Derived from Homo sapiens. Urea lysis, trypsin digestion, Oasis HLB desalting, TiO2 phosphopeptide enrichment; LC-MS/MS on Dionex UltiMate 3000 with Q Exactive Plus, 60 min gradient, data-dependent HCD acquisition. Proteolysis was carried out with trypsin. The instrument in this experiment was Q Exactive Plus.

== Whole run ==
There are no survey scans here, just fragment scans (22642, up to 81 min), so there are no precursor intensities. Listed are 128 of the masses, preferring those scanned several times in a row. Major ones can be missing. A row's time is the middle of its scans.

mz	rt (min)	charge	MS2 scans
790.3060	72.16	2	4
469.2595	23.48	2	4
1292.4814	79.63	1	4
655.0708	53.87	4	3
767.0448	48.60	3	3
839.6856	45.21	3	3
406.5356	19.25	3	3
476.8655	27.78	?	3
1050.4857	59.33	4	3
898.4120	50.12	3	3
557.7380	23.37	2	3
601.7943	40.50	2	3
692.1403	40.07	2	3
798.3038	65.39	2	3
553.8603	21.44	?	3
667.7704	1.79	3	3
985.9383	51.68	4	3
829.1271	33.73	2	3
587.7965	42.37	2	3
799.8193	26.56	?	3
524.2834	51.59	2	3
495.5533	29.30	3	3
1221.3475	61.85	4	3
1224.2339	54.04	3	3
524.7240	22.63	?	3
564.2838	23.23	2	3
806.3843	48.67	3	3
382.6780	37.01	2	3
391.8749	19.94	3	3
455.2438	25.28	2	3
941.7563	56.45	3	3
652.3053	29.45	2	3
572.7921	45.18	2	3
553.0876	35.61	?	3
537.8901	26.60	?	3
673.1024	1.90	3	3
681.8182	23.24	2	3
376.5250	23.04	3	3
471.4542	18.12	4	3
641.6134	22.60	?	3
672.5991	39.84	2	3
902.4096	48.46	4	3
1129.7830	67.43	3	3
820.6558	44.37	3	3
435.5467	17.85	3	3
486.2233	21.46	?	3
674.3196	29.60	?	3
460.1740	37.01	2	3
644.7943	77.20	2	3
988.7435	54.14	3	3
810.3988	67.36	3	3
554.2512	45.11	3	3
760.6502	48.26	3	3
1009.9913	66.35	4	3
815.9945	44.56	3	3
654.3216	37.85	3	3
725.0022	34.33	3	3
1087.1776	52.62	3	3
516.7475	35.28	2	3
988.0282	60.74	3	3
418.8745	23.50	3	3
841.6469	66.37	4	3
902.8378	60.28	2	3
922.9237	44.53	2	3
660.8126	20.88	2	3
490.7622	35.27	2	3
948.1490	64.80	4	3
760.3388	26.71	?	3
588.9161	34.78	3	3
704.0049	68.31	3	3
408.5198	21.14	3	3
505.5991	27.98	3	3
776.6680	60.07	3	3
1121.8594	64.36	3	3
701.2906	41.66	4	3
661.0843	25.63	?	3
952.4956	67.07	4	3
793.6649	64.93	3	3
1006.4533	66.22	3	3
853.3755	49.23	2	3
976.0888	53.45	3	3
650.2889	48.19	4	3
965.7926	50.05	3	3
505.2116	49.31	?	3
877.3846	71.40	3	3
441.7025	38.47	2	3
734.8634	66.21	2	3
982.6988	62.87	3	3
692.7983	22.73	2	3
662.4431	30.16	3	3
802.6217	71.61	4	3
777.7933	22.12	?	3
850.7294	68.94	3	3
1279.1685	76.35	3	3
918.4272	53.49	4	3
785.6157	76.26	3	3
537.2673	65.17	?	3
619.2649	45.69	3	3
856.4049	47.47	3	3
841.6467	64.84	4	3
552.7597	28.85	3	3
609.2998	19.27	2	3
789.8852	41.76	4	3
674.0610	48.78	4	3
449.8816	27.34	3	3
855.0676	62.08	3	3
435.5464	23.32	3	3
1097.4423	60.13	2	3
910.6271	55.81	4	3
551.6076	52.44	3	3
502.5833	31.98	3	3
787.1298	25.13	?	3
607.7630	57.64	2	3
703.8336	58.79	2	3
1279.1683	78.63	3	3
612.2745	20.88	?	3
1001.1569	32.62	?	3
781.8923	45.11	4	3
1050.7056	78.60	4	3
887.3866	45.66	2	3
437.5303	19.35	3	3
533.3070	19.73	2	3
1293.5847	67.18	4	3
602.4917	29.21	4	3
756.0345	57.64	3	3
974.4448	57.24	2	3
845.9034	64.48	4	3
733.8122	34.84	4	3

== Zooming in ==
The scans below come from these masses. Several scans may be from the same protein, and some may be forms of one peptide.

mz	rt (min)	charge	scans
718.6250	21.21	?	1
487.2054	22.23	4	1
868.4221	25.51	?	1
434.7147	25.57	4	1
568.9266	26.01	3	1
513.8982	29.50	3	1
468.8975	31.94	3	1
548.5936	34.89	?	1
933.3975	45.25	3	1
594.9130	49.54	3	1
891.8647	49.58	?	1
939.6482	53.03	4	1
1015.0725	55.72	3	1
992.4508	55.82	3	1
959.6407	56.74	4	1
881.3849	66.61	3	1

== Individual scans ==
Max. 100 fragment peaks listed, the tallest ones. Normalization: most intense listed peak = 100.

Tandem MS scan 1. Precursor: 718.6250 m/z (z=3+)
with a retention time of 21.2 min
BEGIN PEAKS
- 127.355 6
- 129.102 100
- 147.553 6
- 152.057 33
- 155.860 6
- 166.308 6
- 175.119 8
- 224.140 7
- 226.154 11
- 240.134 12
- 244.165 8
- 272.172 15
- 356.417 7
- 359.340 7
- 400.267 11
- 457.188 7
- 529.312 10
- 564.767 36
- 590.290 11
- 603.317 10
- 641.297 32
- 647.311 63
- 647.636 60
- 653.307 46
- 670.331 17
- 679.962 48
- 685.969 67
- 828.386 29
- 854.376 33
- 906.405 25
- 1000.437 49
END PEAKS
Assignment: KSSS[+79.9663]ISEEKGDS[+79.9663]DDEKPR (prob. 0.25); else KSSSIS[+79.9663]EEKGDS[+79.9663]DDEKPR (prob. 0.20); else KS[+79.9663]SSISEEKGDS[+79.9663]DDEKPR (prob. 0.20); else KSS[+79.9663]SISEEKGDS[+79.9663]DDEKPR (prob. 0.20)
Too few site-determining ions to place the modification firmly.
Peak assignments (first sequence):
ion	m/z
y1	175.119
y2	272.172
y3	400.267
y4	529.312
y7-H3PO4	828.386
y9-H3PO4	1000.437
y10-H3PO4++	564.767
precursor-H3PO4+++	685.969

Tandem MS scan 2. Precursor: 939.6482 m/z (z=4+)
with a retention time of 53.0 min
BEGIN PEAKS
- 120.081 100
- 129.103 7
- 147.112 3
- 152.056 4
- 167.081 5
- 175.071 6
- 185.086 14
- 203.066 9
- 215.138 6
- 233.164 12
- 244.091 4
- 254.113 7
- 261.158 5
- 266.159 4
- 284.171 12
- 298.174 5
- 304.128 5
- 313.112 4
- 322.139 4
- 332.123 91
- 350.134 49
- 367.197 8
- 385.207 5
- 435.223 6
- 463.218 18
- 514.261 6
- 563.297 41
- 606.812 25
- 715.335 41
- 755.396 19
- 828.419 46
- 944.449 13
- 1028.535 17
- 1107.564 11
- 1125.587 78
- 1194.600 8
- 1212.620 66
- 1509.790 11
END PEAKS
Assignment: DSFIENS[+79.9663]SSNC[+57.0215]TSGSSKPNS[+79.9663]PSISPSILSNTEHK (prob. 0.15); else DSFIENSS[+79.9663]SNC[+57.0215]TSGSSKPNS[+79.9663]PSISPSILSNTEHK (prob. 0.15); else DSFIENSSSNC[+57.0215]TS[+79.9663]GSSKPNS[+79.9663]PSISPSILSNTEHK (prob. 0.15); else DSFIENSSS[+79.9663]NC[+57.0215]TSGSSKPNS[+79.9663]PSISPSILSNTEHK (prob. 0.15)
Too few site-determining ions to place the modification firmly.
Peak assignments (first sequence):
ion	m/z
y1	147.112
y2	284.171
y4	514.261
y6	715.335
y7	828.419
y9	1028.535
y10	1125.587
y10++	563.297
y11	1212.620
y11++	606.812
y14	1509.790
y14++	755.396
y17++	944.449
b2	203.066
b3	350.134
b4	463.218
y1-H2O	129.103
y2-H2O	266.159
y11-H2O	1194.600
b3-H2O	332.123
a2	175.071
a3	322.139
a4	435.223
internal FI-CO	233.164
internal EN	244.091
internal FI	261.158
internal PSI	298.174
internal PSIS	385.207
imm. F	120.081

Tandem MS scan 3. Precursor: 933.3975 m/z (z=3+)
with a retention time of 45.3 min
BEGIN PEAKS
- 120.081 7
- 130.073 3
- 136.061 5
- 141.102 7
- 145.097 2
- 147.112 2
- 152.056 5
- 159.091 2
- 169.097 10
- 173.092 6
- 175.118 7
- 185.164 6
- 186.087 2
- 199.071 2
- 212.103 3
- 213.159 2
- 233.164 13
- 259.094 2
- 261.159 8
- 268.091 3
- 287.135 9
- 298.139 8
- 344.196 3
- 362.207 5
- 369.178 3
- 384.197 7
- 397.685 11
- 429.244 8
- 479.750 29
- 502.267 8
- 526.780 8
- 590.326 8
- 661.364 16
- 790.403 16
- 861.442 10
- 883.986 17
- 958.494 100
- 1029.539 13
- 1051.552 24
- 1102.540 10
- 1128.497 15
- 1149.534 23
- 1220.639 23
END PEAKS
Assignment: VIGQDHDFSESS[+79.9663]EEEAPAEASSGALR (prob. 0.50); else VIGQDHDFSES[+79.9663]SEEEAPAEASSGALR (prob. 0.30); else VIGQDHDFS[+79.9663]ESSEEEAPAEASSGALR (prob. 0.05)
Too few site-determining ions to place the modification firmly.
Peak assignments (first sequence):
ion	m/z
y1	175.118
y6	590.326
y7	661.364
y8	790.403
y9	861.442
y10	958.494
y10++	479.750
y11	1029.539
b2	213.159
b10	1128.497
a2	185.164
internal AP-CO	141.102
internal AP	169.097
internal GQ	186.087
internal EE	259.094
internal EAP	298.139
internal EAPA	369.178
imm. F	120.081

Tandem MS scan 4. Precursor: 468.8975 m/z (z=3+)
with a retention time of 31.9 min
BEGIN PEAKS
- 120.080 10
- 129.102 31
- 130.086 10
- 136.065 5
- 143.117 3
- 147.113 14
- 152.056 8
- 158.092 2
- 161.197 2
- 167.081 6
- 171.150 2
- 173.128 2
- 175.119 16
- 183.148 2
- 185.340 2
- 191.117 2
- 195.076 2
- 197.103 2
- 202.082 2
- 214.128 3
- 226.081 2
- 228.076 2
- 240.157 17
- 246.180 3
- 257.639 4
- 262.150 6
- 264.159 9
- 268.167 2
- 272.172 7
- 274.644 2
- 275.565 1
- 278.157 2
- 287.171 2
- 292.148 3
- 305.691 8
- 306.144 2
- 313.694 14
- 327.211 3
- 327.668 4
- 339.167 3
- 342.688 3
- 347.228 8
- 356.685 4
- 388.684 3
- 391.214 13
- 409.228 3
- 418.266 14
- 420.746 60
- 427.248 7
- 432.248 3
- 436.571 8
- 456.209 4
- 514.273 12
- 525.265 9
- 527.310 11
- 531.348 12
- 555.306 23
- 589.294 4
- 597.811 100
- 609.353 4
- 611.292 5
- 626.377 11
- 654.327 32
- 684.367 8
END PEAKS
Assignment: KKESS[+79.9663]SM[+15.9949]LATVK (prob. 0.35); else KKESSS[+79.9663]M[+15.9949]LATVK (prob. 0.35); else KKES[+79.9663]SSM[+15.9949]LATVK (prob. 0.30)
Too few site-determining ions to place the modification firmly.
Peak assignments (first sequence):
ion	m/z
y1	147.113
y2	246.180
y3	347.228
y4	418.266
y5	531.348
b2++	129.102
y1-NH3	130.086
b7-H3PO4++	388.684

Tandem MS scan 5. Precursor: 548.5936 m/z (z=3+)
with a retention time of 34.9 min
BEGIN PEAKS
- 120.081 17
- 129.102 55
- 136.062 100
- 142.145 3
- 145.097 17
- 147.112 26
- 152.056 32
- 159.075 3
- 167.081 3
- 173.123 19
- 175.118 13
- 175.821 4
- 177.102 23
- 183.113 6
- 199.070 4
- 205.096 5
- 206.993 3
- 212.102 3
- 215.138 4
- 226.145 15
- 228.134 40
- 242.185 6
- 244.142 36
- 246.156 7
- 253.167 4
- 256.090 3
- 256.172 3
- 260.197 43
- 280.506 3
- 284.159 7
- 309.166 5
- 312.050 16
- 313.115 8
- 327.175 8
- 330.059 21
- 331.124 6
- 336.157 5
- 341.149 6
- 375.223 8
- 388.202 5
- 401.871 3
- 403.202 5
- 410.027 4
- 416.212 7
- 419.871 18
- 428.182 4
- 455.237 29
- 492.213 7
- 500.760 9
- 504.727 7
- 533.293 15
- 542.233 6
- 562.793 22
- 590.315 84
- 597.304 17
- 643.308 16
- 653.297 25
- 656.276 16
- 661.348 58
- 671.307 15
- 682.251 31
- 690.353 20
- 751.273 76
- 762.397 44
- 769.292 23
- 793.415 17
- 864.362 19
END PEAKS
Assignment: RST[+79.9663]QESLTAGGTDLK (prob. 0.60); else RS[+79.9663]TQESLTAGGTDLK (prob. 0.40)
Too few site-determining ions to place the modification firmly.
Peak assignments (first sequence):
ion	m/z
y1	147.112
y2	260.197
y3	375.223
y5	533.293
y6	590.315
y7	661.348
y8	762.397
b2	244.142
b5	682.251
b6	769.292
b8++	492.213
y1-H2O	129.102
y2-H2O	242.185
b3-H3PO4	327.175
b4-H3PO4	455.237
b6-H3PO4	671.307
b6-H2O	751.273
b6-H3PO4++	336.157
b7-H2O	864.362
internal GT	159.075
internal LT	215.138
internal GGTD	331.124

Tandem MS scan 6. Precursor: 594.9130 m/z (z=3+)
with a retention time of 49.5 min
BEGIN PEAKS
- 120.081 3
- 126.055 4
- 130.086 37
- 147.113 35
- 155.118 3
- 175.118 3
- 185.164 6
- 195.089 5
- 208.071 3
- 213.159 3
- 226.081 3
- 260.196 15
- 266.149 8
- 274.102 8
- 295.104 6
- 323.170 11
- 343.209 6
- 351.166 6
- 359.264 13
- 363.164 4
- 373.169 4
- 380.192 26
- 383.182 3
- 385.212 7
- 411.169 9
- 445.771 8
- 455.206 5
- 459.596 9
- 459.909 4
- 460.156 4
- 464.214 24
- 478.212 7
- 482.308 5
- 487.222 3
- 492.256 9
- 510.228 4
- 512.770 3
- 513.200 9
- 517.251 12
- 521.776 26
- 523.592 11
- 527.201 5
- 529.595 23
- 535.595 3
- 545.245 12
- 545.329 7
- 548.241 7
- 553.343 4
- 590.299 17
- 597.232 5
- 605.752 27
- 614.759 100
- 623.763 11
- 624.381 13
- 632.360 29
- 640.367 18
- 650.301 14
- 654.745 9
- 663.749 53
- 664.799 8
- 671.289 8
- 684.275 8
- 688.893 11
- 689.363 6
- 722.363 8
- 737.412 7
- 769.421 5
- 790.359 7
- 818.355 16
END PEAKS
Assignment: [-17.0265]-QNS[+79.9663]LHGS[+79.9663]FHSADVLK (prob. 0.99)
Peak assignments:
ion	m/z
y1	147.113
y2	260.196
y3	359.264
y5	545.329
y6	632.360
y7	769.421
y7++	385.212
b2	226.081
y1-NH3	130.086
y11-H3PO4++	590.299
b2-H2O	208.071
b3-H3PO4	295.104
b5-H3PO4	545.245
b9-H3PO4++	527.201
b12-H3PO4++	663.749
internal SAD	274.102
internal SADV	373.169
imm. F	120.081

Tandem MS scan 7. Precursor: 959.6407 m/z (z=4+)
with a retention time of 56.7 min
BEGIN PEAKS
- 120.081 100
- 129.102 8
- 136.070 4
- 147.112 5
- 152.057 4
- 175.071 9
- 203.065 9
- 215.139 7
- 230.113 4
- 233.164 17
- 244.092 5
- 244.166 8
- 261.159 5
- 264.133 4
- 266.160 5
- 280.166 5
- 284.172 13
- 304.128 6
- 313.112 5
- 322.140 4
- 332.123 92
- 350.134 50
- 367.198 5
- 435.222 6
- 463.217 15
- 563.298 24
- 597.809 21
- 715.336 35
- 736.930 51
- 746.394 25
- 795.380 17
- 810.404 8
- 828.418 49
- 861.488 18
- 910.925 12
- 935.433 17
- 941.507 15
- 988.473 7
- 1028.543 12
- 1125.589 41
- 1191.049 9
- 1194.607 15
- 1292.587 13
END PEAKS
Assignment: DSFIENS[+79.9663]SSNC[+57.0215]TSGSSKPNS[+79.9663]PSIS[+79.9663]PSILSNTEHK (prob. 0.40); else DSFIENSS[+79.9663]SNC[+57.0215]TSGSSKPNS[+79.9663]PSIS[+79.9663]PSILSNTEHK (prob. 0.35)
Too few site-determining ions to place the modification firmly.
Peak assignments (first sequence):
ion	m/z
y1	147.112
y2	284.172
y6	715.336
y7	828.418
y8	941.507
y9	1028.543
y10	1125.589
y10++	563.298
y11	1292.587
y14++	795.380
b2	203.065
b3	350.134
b4	463.217
y1-H2O	129.102
y2-H2O	266.160
y7-H2O	810.404
y11-H3PO4	1194.607
y11-H3PO4++	597.809
y14-H3PO4++	746.394
y17-H3PO4++	935.433
b3-H2O	332.123
a2	175.071
a3	322.140
a4	435.222
internal FI-CO	233.164
internal EN	244.092
internal FI	261.159
imm. F	120.081

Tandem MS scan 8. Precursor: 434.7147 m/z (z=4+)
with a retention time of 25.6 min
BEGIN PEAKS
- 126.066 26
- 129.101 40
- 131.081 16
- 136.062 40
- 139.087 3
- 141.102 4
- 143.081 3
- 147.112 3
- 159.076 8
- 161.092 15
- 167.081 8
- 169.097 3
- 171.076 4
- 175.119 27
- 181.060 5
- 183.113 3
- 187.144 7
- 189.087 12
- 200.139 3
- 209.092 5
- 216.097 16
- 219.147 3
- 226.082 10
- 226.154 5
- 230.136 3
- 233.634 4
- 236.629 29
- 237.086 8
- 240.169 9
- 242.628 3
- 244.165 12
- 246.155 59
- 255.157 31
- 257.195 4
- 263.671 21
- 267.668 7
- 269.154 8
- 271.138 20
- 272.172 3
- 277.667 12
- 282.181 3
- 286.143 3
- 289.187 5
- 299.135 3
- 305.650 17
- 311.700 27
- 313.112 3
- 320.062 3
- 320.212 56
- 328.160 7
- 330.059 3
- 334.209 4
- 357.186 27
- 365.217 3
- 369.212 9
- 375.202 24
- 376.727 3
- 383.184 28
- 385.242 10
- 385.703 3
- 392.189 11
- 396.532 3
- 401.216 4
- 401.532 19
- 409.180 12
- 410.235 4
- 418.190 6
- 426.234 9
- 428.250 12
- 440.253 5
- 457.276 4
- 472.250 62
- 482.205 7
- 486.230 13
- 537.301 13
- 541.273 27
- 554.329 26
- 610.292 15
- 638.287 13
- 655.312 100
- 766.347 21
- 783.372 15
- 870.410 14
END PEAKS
Assignment: KKEPAITSQNS[+79.9663]PEAR (prob. 0.99)
Peak assignments:
ion	m/z
y1	175.119
y2	246.155
y3	375.202
y4	472.250
y4++	236.629
b2	257.195
b2++	129.101
b5	554.329
b5++	277.667
b6++	334.209
b8++	428.250
y3-H2O	357.186
y5-H3PO4	541.273
y5-H3PO4++	271.138
y6-H3PO4	655.312
y6-H3PO4++	328.160
y7-H3PO4	783.372
y7-H3PO4++	392.189
y8-H3PO4	870.410
y9-H3PO4++	486.230
b2-NH3	240.169
b3-NH3	369.212
b4-NH3++	233.634
b5-NH3	537.301
b5-NH3++	269.154
internal PA-CO	141.102
internal TS-CO	161.092
internal PA	169.097
internal TS-H2O	171.076
internal TS	189.087
internal SQ	216.097
internal PAI	282.181
internal KEPA	426.234

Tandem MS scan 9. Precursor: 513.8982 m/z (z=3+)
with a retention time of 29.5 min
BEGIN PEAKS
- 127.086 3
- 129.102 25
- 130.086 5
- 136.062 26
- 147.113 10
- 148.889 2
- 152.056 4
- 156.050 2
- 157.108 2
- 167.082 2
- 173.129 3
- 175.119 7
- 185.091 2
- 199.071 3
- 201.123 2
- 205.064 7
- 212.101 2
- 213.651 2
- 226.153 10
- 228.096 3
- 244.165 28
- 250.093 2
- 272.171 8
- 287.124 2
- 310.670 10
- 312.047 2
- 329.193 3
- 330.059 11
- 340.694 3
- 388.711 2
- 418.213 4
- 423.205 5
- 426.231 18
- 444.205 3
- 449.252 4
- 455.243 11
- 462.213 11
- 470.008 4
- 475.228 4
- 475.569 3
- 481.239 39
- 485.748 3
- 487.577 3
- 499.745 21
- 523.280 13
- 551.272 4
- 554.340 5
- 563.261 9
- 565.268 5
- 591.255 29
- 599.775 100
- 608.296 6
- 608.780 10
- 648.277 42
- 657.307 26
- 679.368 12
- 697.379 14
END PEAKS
Assignment: RMSSEGPPRMS[+79.9663]PK (prob. 0.99)
Peak assignments:
ion	m/z
y1	147.113
y2	244.165
b4	462.213
b5	591.255
b6	648.277
b9++	499.745
b10++	565.268
y1-H2O	129.102
y1-NH3	130.086
y2-H2O	226.153
y6-H3PO4	697.379
y8-H3PO4++	426.231
b4-H2O	444.205
b5-H2O++	287.124
b11-H3PO4++	599.775
a5	563.261
precursor-H3PO4+++	481.239

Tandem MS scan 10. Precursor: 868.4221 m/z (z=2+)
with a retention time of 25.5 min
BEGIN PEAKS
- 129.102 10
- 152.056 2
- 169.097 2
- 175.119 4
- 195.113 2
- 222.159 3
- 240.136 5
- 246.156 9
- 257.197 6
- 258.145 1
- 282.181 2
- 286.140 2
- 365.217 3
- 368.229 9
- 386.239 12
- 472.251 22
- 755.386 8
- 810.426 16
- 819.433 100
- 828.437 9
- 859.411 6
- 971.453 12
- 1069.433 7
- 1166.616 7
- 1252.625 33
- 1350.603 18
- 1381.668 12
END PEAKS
The same neutral mass as scan 8, at another charge and at about the same time. The peaks in common include scan 8's b2, y1, y2 and y4.
Assignment: KKEPAITSQNS[+79.9663]PEAR (prob. 0.85); else KKEPAITS[+79.9663]QNSPEAR (prob. 0.10)
Too few site-determining ions to place the modification firmly.
Peak assignments (first sequence):
ion	m/z
y1	175.119
y2	246.156
y4	472.251
y9	1069.433
y12	1350.603
b2	257.197
b3	386.239
y9-H3PO4	971.453
y12-H3PO4	1252.625
y13-H3PO4	1381.668
y14-H3PO4++	755.386
b3-H2O	368.229
b11-H3PO4	1166.616
precursor-H3PO4++	819.433
precursor-H2O++	859.411
internal PA	169.097
internal KE-H2O	240.136
internal KE	258.145
internal PAI	282.181

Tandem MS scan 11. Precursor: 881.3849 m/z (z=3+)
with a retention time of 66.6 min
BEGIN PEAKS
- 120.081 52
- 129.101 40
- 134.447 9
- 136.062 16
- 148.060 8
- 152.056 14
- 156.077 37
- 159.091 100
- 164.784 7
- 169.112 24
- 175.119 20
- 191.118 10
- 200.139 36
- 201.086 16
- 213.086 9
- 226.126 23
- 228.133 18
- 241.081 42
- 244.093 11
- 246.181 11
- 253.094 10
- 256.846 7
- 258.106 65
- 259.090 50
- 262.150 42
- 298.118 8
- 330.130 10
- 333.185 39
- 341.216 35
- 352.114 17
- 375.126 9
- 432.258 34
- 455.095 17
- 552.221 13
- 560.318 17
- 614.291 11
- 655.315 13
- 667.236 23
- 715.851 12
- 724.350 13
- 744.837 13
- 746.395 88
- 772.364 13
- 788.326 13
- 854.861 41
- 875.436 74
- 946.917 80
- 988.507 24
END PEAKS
Assignment: [+42.0106]-MDRPLS[+79.9663]SSAEAEEELEWQVASR (prob. 0.45); else [+42.0106]-MDRPLSS[+79.9663]SAEAEEELEWQVASR (prob. 0.25); else [+42.0106]-MDRPLSSS[+79.9663]AEAEEELEWQVASR (prob. 0.20)
Too few site-determining ions to place the modification firmly.
Peak assignments (first sequence):
ion	m/z
y1	175.119
y2	262.150
y3	333.185
y4	432.258
y5	560.318
y6	746.395
y7	875.436
y8	988.507
b5	655.315
b6-H3PO4	724.350
internal EAE	330.130
imm. W	159.091

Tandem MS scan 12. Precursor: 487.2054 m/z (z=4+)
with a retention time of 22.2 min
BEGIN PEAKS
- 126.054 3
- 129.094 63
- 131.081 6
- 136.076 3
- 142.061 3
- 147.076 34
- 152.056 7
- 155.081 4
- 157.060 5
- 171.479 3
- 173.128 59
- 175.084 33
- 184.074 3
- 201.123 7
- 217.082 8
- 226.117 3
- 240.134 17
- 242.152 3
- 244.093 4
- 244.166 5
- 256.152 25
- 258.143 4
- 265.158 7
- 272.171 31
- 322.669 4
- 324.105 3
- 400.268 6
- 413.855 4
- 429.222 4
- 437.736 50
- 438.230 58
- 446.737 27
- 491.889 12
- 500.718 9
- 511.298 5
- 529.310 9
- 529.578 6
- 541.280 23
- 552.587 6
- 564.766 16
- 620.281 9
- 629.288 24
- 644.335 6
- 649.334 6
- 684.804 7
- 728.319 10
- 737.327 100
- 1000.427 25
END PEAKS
Assignment: SSSISEEKGDS[+79.9663]DDEKPR (prob. 0.99)
Peak assignments:
ion	m/z
y2	272.171
y3	400.268
y4	529.310
y4++	265.158
y5	644.335
y5++	322.669
y4-H2O	511.298
y4-H2O++	256.152
y9-H3PO4	1000.427
y9-H3PO4++	500.718
y10-H3PO4++	564.766
y11-H3PO4++	629.288
y13-H3PO4++	737.327
b2-H2O	157.060
b3-H2O	244.093
a2	147.076
internal SI-CO	173.128
internal SI	201.123
internal SE	217.082
internal EK-H2O	240.134
internal EK	258.143

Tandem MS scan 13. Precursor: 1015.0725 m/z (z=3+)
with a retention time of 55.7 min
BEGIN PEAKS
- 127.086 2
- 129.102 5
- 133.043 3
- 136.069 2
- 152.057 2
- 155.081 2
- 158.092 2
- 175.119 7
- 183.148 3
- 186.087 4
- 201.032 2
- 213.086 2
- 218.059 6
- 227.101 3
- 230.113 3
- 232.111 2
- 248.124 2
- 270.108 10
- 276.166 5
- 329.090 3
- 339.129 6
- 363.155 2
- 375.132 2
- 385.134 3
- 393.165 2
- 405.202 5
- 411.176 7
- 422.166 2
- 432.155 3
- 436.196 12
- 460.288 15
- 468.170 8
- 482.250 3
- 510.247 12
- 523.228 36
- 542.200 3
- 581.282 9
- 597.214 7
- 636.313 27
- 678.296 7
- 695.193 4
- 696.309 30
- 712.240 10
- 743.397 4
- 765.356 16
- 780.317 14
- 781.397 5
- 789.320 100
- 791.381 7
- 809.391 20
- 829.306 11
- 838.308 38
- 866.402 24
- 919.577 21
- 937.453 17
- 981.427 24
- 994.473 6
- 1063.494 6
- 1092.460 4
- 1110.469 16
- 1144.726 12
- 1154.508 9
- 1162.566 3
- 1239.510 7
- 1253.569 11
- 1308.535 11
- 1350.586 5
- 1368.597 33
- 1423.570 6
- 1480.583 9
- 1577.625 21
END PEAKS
Assignment: HSWVADIQGC[+57.0215]VDPGDS[+79.9663]EEDTELSC[+57.0215]TR (prob. 0.99)
Peak assignments:
ion	m/z
y1	175.119
y2	276.166
y3	436.196
y4	523.228
y5	636.313
y6	765.356
y7	866.402
y8	981.427
y9	1110.469
y10	1239.510
y14++	838.308
b3	411.176
b4	510.247
b5	581.282
b6	696.309
b7	809.391
b7++	405.202
b8	937.453
b9	994.473
b10	1154.508
b11	1253.569
b12	1368.597
y1-NH3	158.092
y9-H2O	1092.460
y11-H3PO4	1308.535
y12-H3PO4	1423.570
y13-H3PO4	1480.583
y14-H3PO4	1577.625
y14-H3PO4++	789.320
y14-H2O++	829.306
b3-H2O	393.165
b6-H2O	678.296
b7-H2O	791.381
b12-H2O	1350.586
a4	482.250
a7	781.397
internal PG-CO	127.086
internal PG	155.081
internal QG	186.087
internal DP	213.086
internal GC[+57.0215]	218.059
internal DPG	270.108
internal C[+57.0215]VD	375.132
internal DPGD	385.134
internal GC[+57.0215]VD	432.155
internal PGDS[+79.9663]EE	695.193
imm. C(cam)	133.043

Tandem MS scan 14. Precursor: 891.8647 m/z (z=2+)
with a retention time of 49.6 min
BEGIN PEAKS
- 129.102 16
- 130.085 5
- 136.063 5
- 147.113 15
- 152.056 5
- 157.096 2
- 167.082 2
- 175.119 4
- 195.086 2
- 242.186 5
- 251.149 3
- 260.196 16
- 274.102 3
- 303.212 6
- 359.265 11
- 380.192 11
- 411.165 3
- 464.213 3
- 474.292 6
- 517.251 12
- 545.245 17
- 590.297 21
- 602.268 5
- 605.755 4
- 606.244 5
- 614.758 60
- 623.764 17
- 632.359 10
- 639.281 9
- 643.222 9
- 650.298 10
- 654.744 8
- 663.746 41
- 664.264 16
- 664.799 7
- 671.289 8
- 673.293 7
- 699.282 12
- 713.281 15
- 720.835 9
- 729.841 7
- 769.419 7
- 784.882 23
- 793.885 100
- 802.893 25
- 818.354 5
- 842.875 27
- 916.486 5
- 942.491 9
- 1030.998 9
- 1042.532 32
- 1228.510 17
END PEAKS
Same neutral mass as scan 6, at another charge and at about the same time. The peaks in common include scan 6's y1, y2, y3, y6 and y7.
Assignment: [-17.0265]-QNS[+79.9663]LHGS[+79.9663]FHSADVLK (prob. 0.99)
Peak assignments:
ion	m/z
y1	147.113
y2	260.196
y3	359.265
y4	474.292
y6	632.359
y7	769.419
y8	916.486
y11++	639.281
b5	643.222
y1-H2O	129.102
y1-NH3	130.085
y2-H2O	242.186
y10-H3PO4	1042.532
y11-H3PO4++	590.297
b5-H3PO4	545.245
b6-H3PO4	602.268
b12-H3PO4++	663.746
b13-H3PO4++	713.281
precursor-H3PO4++	842.875
internal SAD	274.102
internal HSAD	411.165

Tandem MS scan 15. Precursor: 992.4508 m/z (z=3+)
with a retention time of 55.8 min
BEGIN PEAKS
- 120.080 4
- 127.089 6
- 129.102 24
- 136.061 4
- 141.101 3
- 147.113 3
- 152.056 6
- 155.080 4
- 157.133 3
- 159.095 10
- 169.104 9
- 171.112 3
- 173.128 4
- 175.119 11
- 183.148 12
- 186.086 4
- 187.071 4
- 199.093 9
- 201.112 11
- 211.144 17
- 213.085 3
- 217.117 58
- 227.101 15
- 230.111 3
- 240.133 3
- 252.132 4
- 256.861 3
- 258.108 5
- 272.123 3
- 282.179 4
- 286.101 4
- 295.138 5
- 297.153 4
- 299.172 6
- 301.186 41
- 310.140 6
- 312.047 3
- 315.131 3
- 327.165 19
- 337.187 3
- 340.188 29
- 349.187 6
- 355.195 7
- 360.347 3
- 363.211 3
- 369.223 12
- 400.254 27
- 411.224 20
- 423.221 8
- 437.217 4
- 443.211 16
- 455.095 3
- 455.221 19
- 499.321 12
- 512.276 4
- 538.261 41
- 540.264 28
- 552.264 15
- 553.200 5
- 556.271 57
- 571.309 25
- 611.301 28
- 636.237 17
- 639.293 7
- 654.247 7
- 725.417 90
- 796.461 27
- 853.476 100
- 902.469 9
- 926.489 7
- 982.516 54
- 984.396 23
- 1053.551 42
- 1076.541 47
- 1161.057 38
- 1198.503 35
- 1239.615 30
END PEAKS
Assignment: TGS[+79.9663]VQTPPDLESSEEVDAAEGAPEVVGPK (prob. 0.60); else T[+79.9663]GSVQTPPDLESSEEVDAAEGAPEVVGPK (prob. 0.30)
Too few site-determining ions to place the modification firmly.
Peak assignments (first sequence):
ion	m/z
y1	147.113
y3	301.186
y4	400.254
y5	499.321
y7	725.417
y7++	363.211
y8	796.461
y9	853.476
y10	982.516
y11	1053.551
y13	1239.615
b5	553.200
b6	654.247
y1-H2O	129.102
y13-H2O++	611.301
b4-H3PO4	327.165
b5-H3PO4	455.221
b6-H3PO4	556.271
b6-H2O	636.237
internal GP	155.080
internal DA	187.071
internal PD	213.085
internal PE	227.101
internal QT	230.111
internal DAA	258.108
internal AAE	272.123
internal PPD	310.140
internal PPDL	423.221
internal PPDLE	552.264
internal PPDLES	639.293

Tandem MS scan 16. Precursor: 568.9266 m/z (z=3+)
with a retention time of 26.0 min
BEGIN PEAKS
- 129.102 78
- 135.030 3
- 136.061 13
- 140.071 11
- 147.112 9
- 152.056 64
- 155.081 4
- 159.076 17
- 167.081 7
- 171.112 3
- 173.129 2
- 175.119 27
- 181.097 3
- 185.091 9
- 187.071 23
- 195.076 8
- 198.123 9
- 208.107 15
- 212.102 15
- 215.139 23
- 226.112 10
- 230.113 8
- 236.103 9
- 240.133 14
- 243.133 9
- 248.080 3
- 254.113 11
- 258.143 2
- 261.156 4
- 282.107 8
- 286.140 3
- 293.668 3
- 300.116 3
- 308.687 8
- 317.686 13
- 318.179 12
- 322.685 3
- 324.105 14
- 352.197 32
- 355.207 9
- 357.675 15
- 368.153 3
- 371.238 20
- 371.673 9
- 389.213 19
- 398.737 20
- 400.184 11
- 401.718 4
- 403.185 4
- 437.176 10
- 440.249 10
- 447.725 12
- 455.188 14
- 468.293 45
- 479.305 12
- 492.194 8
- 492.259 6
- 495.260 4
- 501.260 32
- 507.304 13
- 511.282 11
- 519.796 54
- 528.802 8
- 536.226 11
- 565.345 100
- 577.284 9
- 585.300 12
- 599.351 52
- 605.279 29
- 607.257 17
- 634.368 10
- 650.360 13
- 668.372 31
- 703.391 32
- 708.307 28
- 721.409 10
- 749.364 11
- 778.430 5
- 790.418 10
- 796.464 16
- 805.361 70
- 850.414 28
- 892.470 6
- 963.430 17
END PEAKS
Assignment: RS[+79.9663]PALHGTPTAGC[+57.0215]GSR (prob. 0.99)
Peak assignments:
ion	m/z
y1	175.119
y5	536.226
y6	607.257
y7	708.307
y8	805.361
y8++	403.185
y10	963.430
b2	324.105
b4	492.194
b5	605.279
b6++	371.673
b7++	400.184
b5-H3PO4	507.304
b6-H3PO4++	322.685
b8-H3PO4++	401.718
a5	577.284

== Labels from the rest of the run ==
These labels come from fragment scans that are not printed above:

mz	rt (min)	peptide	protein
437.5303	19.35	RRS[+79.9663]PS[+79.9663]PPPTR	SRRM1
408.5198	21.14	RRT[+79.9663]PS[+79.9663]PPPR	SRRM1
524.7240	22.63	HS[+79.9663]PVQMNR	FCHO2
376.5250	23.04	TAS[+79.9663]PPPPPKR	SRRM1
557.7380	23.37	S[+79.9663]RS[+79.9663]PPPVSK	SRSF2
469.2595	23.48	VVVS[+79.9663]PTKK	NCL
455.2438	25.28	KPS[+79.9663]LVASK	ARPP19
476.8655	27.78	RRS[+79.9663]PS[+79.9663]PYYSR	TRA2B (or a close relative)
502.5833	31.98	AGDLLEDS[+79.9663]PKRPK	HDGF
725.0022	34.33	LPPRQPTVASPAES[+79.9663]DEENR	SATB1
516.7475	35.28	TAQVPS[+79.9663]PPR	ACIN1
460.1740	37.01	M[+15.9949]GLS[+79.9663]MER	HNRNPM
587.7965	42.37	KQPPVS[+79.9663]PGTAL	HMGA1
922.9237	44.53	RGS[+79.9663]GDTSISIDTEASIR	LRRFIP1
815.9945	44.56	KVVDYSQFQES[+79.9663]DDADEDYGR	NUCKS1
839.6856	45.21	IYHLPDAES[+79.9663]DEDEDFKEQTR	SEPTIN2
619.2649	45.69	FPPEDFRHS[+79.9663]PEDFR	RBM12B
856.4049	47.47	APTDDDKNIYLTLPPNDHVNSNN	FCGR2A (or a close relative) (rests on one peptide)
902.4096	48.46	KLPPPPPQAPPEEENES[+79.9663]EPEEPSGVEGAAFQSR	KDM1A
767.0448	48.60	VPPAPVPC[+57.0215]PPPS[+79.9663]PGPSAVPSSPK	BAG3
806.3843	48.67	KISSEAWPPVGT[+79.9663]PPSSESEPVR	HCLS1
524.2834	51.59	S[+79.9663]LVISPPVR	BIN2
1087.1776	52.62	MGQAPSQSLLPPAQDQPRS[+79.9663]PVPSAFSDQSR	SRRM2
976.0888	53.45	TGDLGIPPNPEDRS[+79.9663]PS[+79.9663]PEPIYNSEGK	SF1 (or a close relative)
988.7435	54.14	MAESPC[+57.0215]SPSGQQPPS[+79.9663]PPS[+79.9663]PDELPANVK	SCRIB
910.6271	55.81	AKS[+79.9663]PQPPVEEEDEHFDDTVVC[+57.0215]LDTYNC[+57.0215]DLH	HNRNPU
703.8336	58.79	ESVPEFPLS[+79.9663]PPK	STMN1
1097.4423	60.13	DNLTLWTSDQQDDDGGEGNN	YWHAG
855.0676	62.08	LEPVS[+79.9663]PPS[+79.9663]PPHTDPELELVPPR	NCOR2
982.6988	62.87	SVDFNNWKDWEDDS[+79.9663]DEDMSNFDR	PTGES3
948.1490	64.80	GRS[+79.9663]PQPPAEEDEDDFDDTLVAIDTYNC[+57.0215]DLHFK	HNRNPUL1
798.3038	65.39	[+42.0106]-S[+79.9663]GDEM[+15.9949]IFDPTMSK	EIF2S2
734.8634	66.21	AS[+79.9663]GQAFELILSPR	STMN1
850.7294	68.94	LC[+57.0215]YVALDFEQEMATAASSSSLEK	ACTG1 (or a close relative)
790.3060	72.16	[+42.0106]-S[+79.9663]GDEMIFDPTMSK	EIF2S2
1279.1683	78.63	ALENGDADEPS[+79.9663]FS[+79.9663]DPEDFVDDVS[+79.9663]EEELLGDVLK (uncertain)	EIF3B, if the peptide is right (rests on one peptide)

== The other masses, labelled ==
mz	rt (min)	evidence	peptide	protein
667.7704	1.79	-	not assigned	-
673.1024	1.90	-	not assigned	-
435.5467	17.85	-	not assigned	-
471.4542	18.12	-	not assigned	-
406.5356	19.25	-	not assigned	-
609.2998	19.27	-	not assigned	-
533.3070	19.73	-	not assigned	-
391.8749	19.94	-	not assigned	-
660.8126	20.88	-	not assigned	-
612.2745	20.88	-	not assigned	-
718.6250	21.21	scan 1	KSSS[+79.9663]ISEEKGDS[+79.9663]DDEKPR (site uncertain)	ACIN1
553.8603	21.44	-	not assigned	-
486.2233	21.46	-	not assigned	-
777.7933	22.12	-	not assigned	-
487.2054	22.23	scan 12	SSSISEEKGDS[+79.9663]DDEKPR	ACIN1
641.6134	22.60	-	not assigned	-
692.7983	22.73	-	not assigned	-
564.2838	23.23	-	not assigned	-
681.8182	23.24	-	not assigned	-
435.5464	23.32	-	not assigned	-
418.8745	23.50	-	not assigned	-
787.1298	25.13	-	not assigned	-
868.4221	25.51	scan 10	KKEPAITSQNS[+79.9663]PEAR (site uncertain)	TCEA1
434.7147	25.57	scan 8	KKEPAITSQNS[+79.9663]PEAR	TCEA1
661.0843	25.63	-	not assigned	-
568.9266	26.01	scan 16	RS[+79.9663]PALHGTPTAGC[+57.0215]GSR	SLX4
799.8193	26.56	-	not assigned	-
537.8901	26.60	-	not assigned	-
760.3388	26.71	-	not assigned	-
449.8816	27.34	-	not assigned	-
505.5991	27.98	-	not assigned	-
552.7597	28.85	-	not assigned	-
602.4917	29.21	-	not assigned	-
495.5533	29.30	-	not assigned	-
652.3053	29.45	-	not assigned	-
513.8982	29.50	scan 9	RMSSEGPPRMS[+79.9663]PK	ATXN2
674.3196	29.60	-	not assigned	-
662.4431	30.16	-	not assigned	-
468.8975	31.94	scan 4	KKESS[+79.9663]SM[+15.9949]LATVK (site uncertain)	ITPRID2
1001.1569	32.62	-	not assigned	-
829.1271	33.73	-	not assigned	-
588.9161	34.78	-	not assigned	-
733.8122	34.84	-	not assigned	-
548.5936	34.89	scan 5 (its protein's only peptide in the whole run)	RST[+79.9663]QESLTAGGTDLK (site uncertain)	LRRC41 (rests on one peptide)
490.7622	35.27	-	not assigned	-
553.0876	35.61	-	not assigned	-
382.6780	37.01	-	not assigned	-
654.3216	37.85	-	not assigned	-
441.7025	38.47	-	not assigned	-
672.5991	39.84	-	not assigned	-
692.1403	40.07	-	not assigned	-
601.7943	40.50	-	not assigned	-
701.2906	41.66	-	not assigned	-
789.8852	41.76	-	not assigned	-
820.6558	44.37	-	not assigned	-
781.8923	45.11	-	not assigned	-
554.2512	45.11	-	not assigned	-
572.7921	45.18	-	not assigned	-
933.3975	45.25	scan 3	VIGQDHDFSESS[+79.9663]EEEAPAEASSGALR (site uncertain)	SP100
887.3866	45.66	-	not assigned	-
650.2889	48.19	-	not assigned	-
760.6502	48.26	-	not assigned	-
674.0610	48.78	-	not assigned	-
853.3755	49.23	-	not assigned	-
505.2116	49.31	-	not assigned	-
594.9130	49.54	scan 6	[-17.0265]-QNS[+79.9663]LHGS[+79.9663]FHSADVLK	BMP2K
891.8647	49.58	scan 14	[-17.0265]-QNS[+79.9663]LHGS[+79.9663]FHSADVLK	BMP2K
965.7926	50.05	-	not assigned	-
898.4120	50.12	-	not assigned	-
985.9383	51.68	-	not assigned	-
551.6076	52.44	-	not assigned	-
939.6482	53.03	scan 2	DSFIENS[+79.9663]SSNC[+57.0215]TSGSSKPNS[+79.9663]PSISPSILSNTEHK (only a guess)	ATXN2, if the peptide is right
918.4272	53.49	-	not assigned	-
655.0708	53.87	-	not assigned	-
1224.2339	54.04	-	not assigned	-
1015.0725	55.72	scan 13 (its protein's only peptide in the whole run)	HSWVADIQGC[+57.0215]VDPGDS[+79.9663]EEDTELSC[+57.0215]TR	SH2B2 (rests on one peptide)
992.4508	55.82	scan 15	TGS[+79.9663]VQTPPDLESSEEVDAAEGAPEVVGPK (site uncertain)	ITPRID2
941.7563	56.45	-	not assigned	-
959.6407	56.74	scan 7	DSFIENS[+79.9663]SSNC[+57.0215]TSGSSKPNS[+79.9663]PSIS[+79.9663]PSILSNTEHK (only a guess)	ATXN2, if the peptide is right
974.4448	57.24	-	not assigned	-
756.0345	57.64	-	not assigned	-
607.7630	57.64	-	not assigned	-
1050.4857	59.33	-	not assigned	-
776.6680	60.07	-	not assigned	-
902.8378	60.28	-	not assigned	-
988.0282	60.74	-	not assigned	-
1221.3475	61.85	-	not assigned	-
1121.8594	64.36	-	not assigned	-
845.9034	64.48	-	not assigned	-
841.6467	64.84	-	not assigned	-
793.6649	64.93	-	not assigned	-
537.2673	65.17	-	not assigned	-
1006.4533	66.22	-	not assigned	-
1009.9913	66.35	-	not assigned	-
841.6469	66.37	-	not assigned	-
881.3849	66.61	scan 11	[+42.0106]-MDRPLS[+79.9663]SSAEAEEELEWQVASR (site uncertain)	ITPRID2
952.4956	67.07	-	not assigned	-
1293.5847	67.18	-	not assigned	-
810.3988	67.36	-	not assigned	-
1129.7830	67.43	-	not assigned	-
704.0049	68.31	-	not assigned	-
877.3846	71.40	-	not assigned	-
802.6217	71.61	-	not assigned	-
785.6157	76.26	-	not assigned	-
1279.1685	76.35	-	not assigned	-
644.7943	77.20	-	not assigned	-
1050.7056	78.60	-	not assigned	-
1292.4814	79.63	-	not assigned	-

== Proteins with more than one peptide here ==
- Scans 1 and 12: 2 peptides of Apoptotic chromatin condensation inducer in the nucleus (ACIN1, Q9UKV3). These scans cover residues 205-222 of its 1341 residues.
- Scans 4, 11 and 15: 3 peptides of Protein ITPRID2 (ITPRID2, P28290). These scans cover residues 1-22, 349-360 and 1163-1191 of its 1259 residues.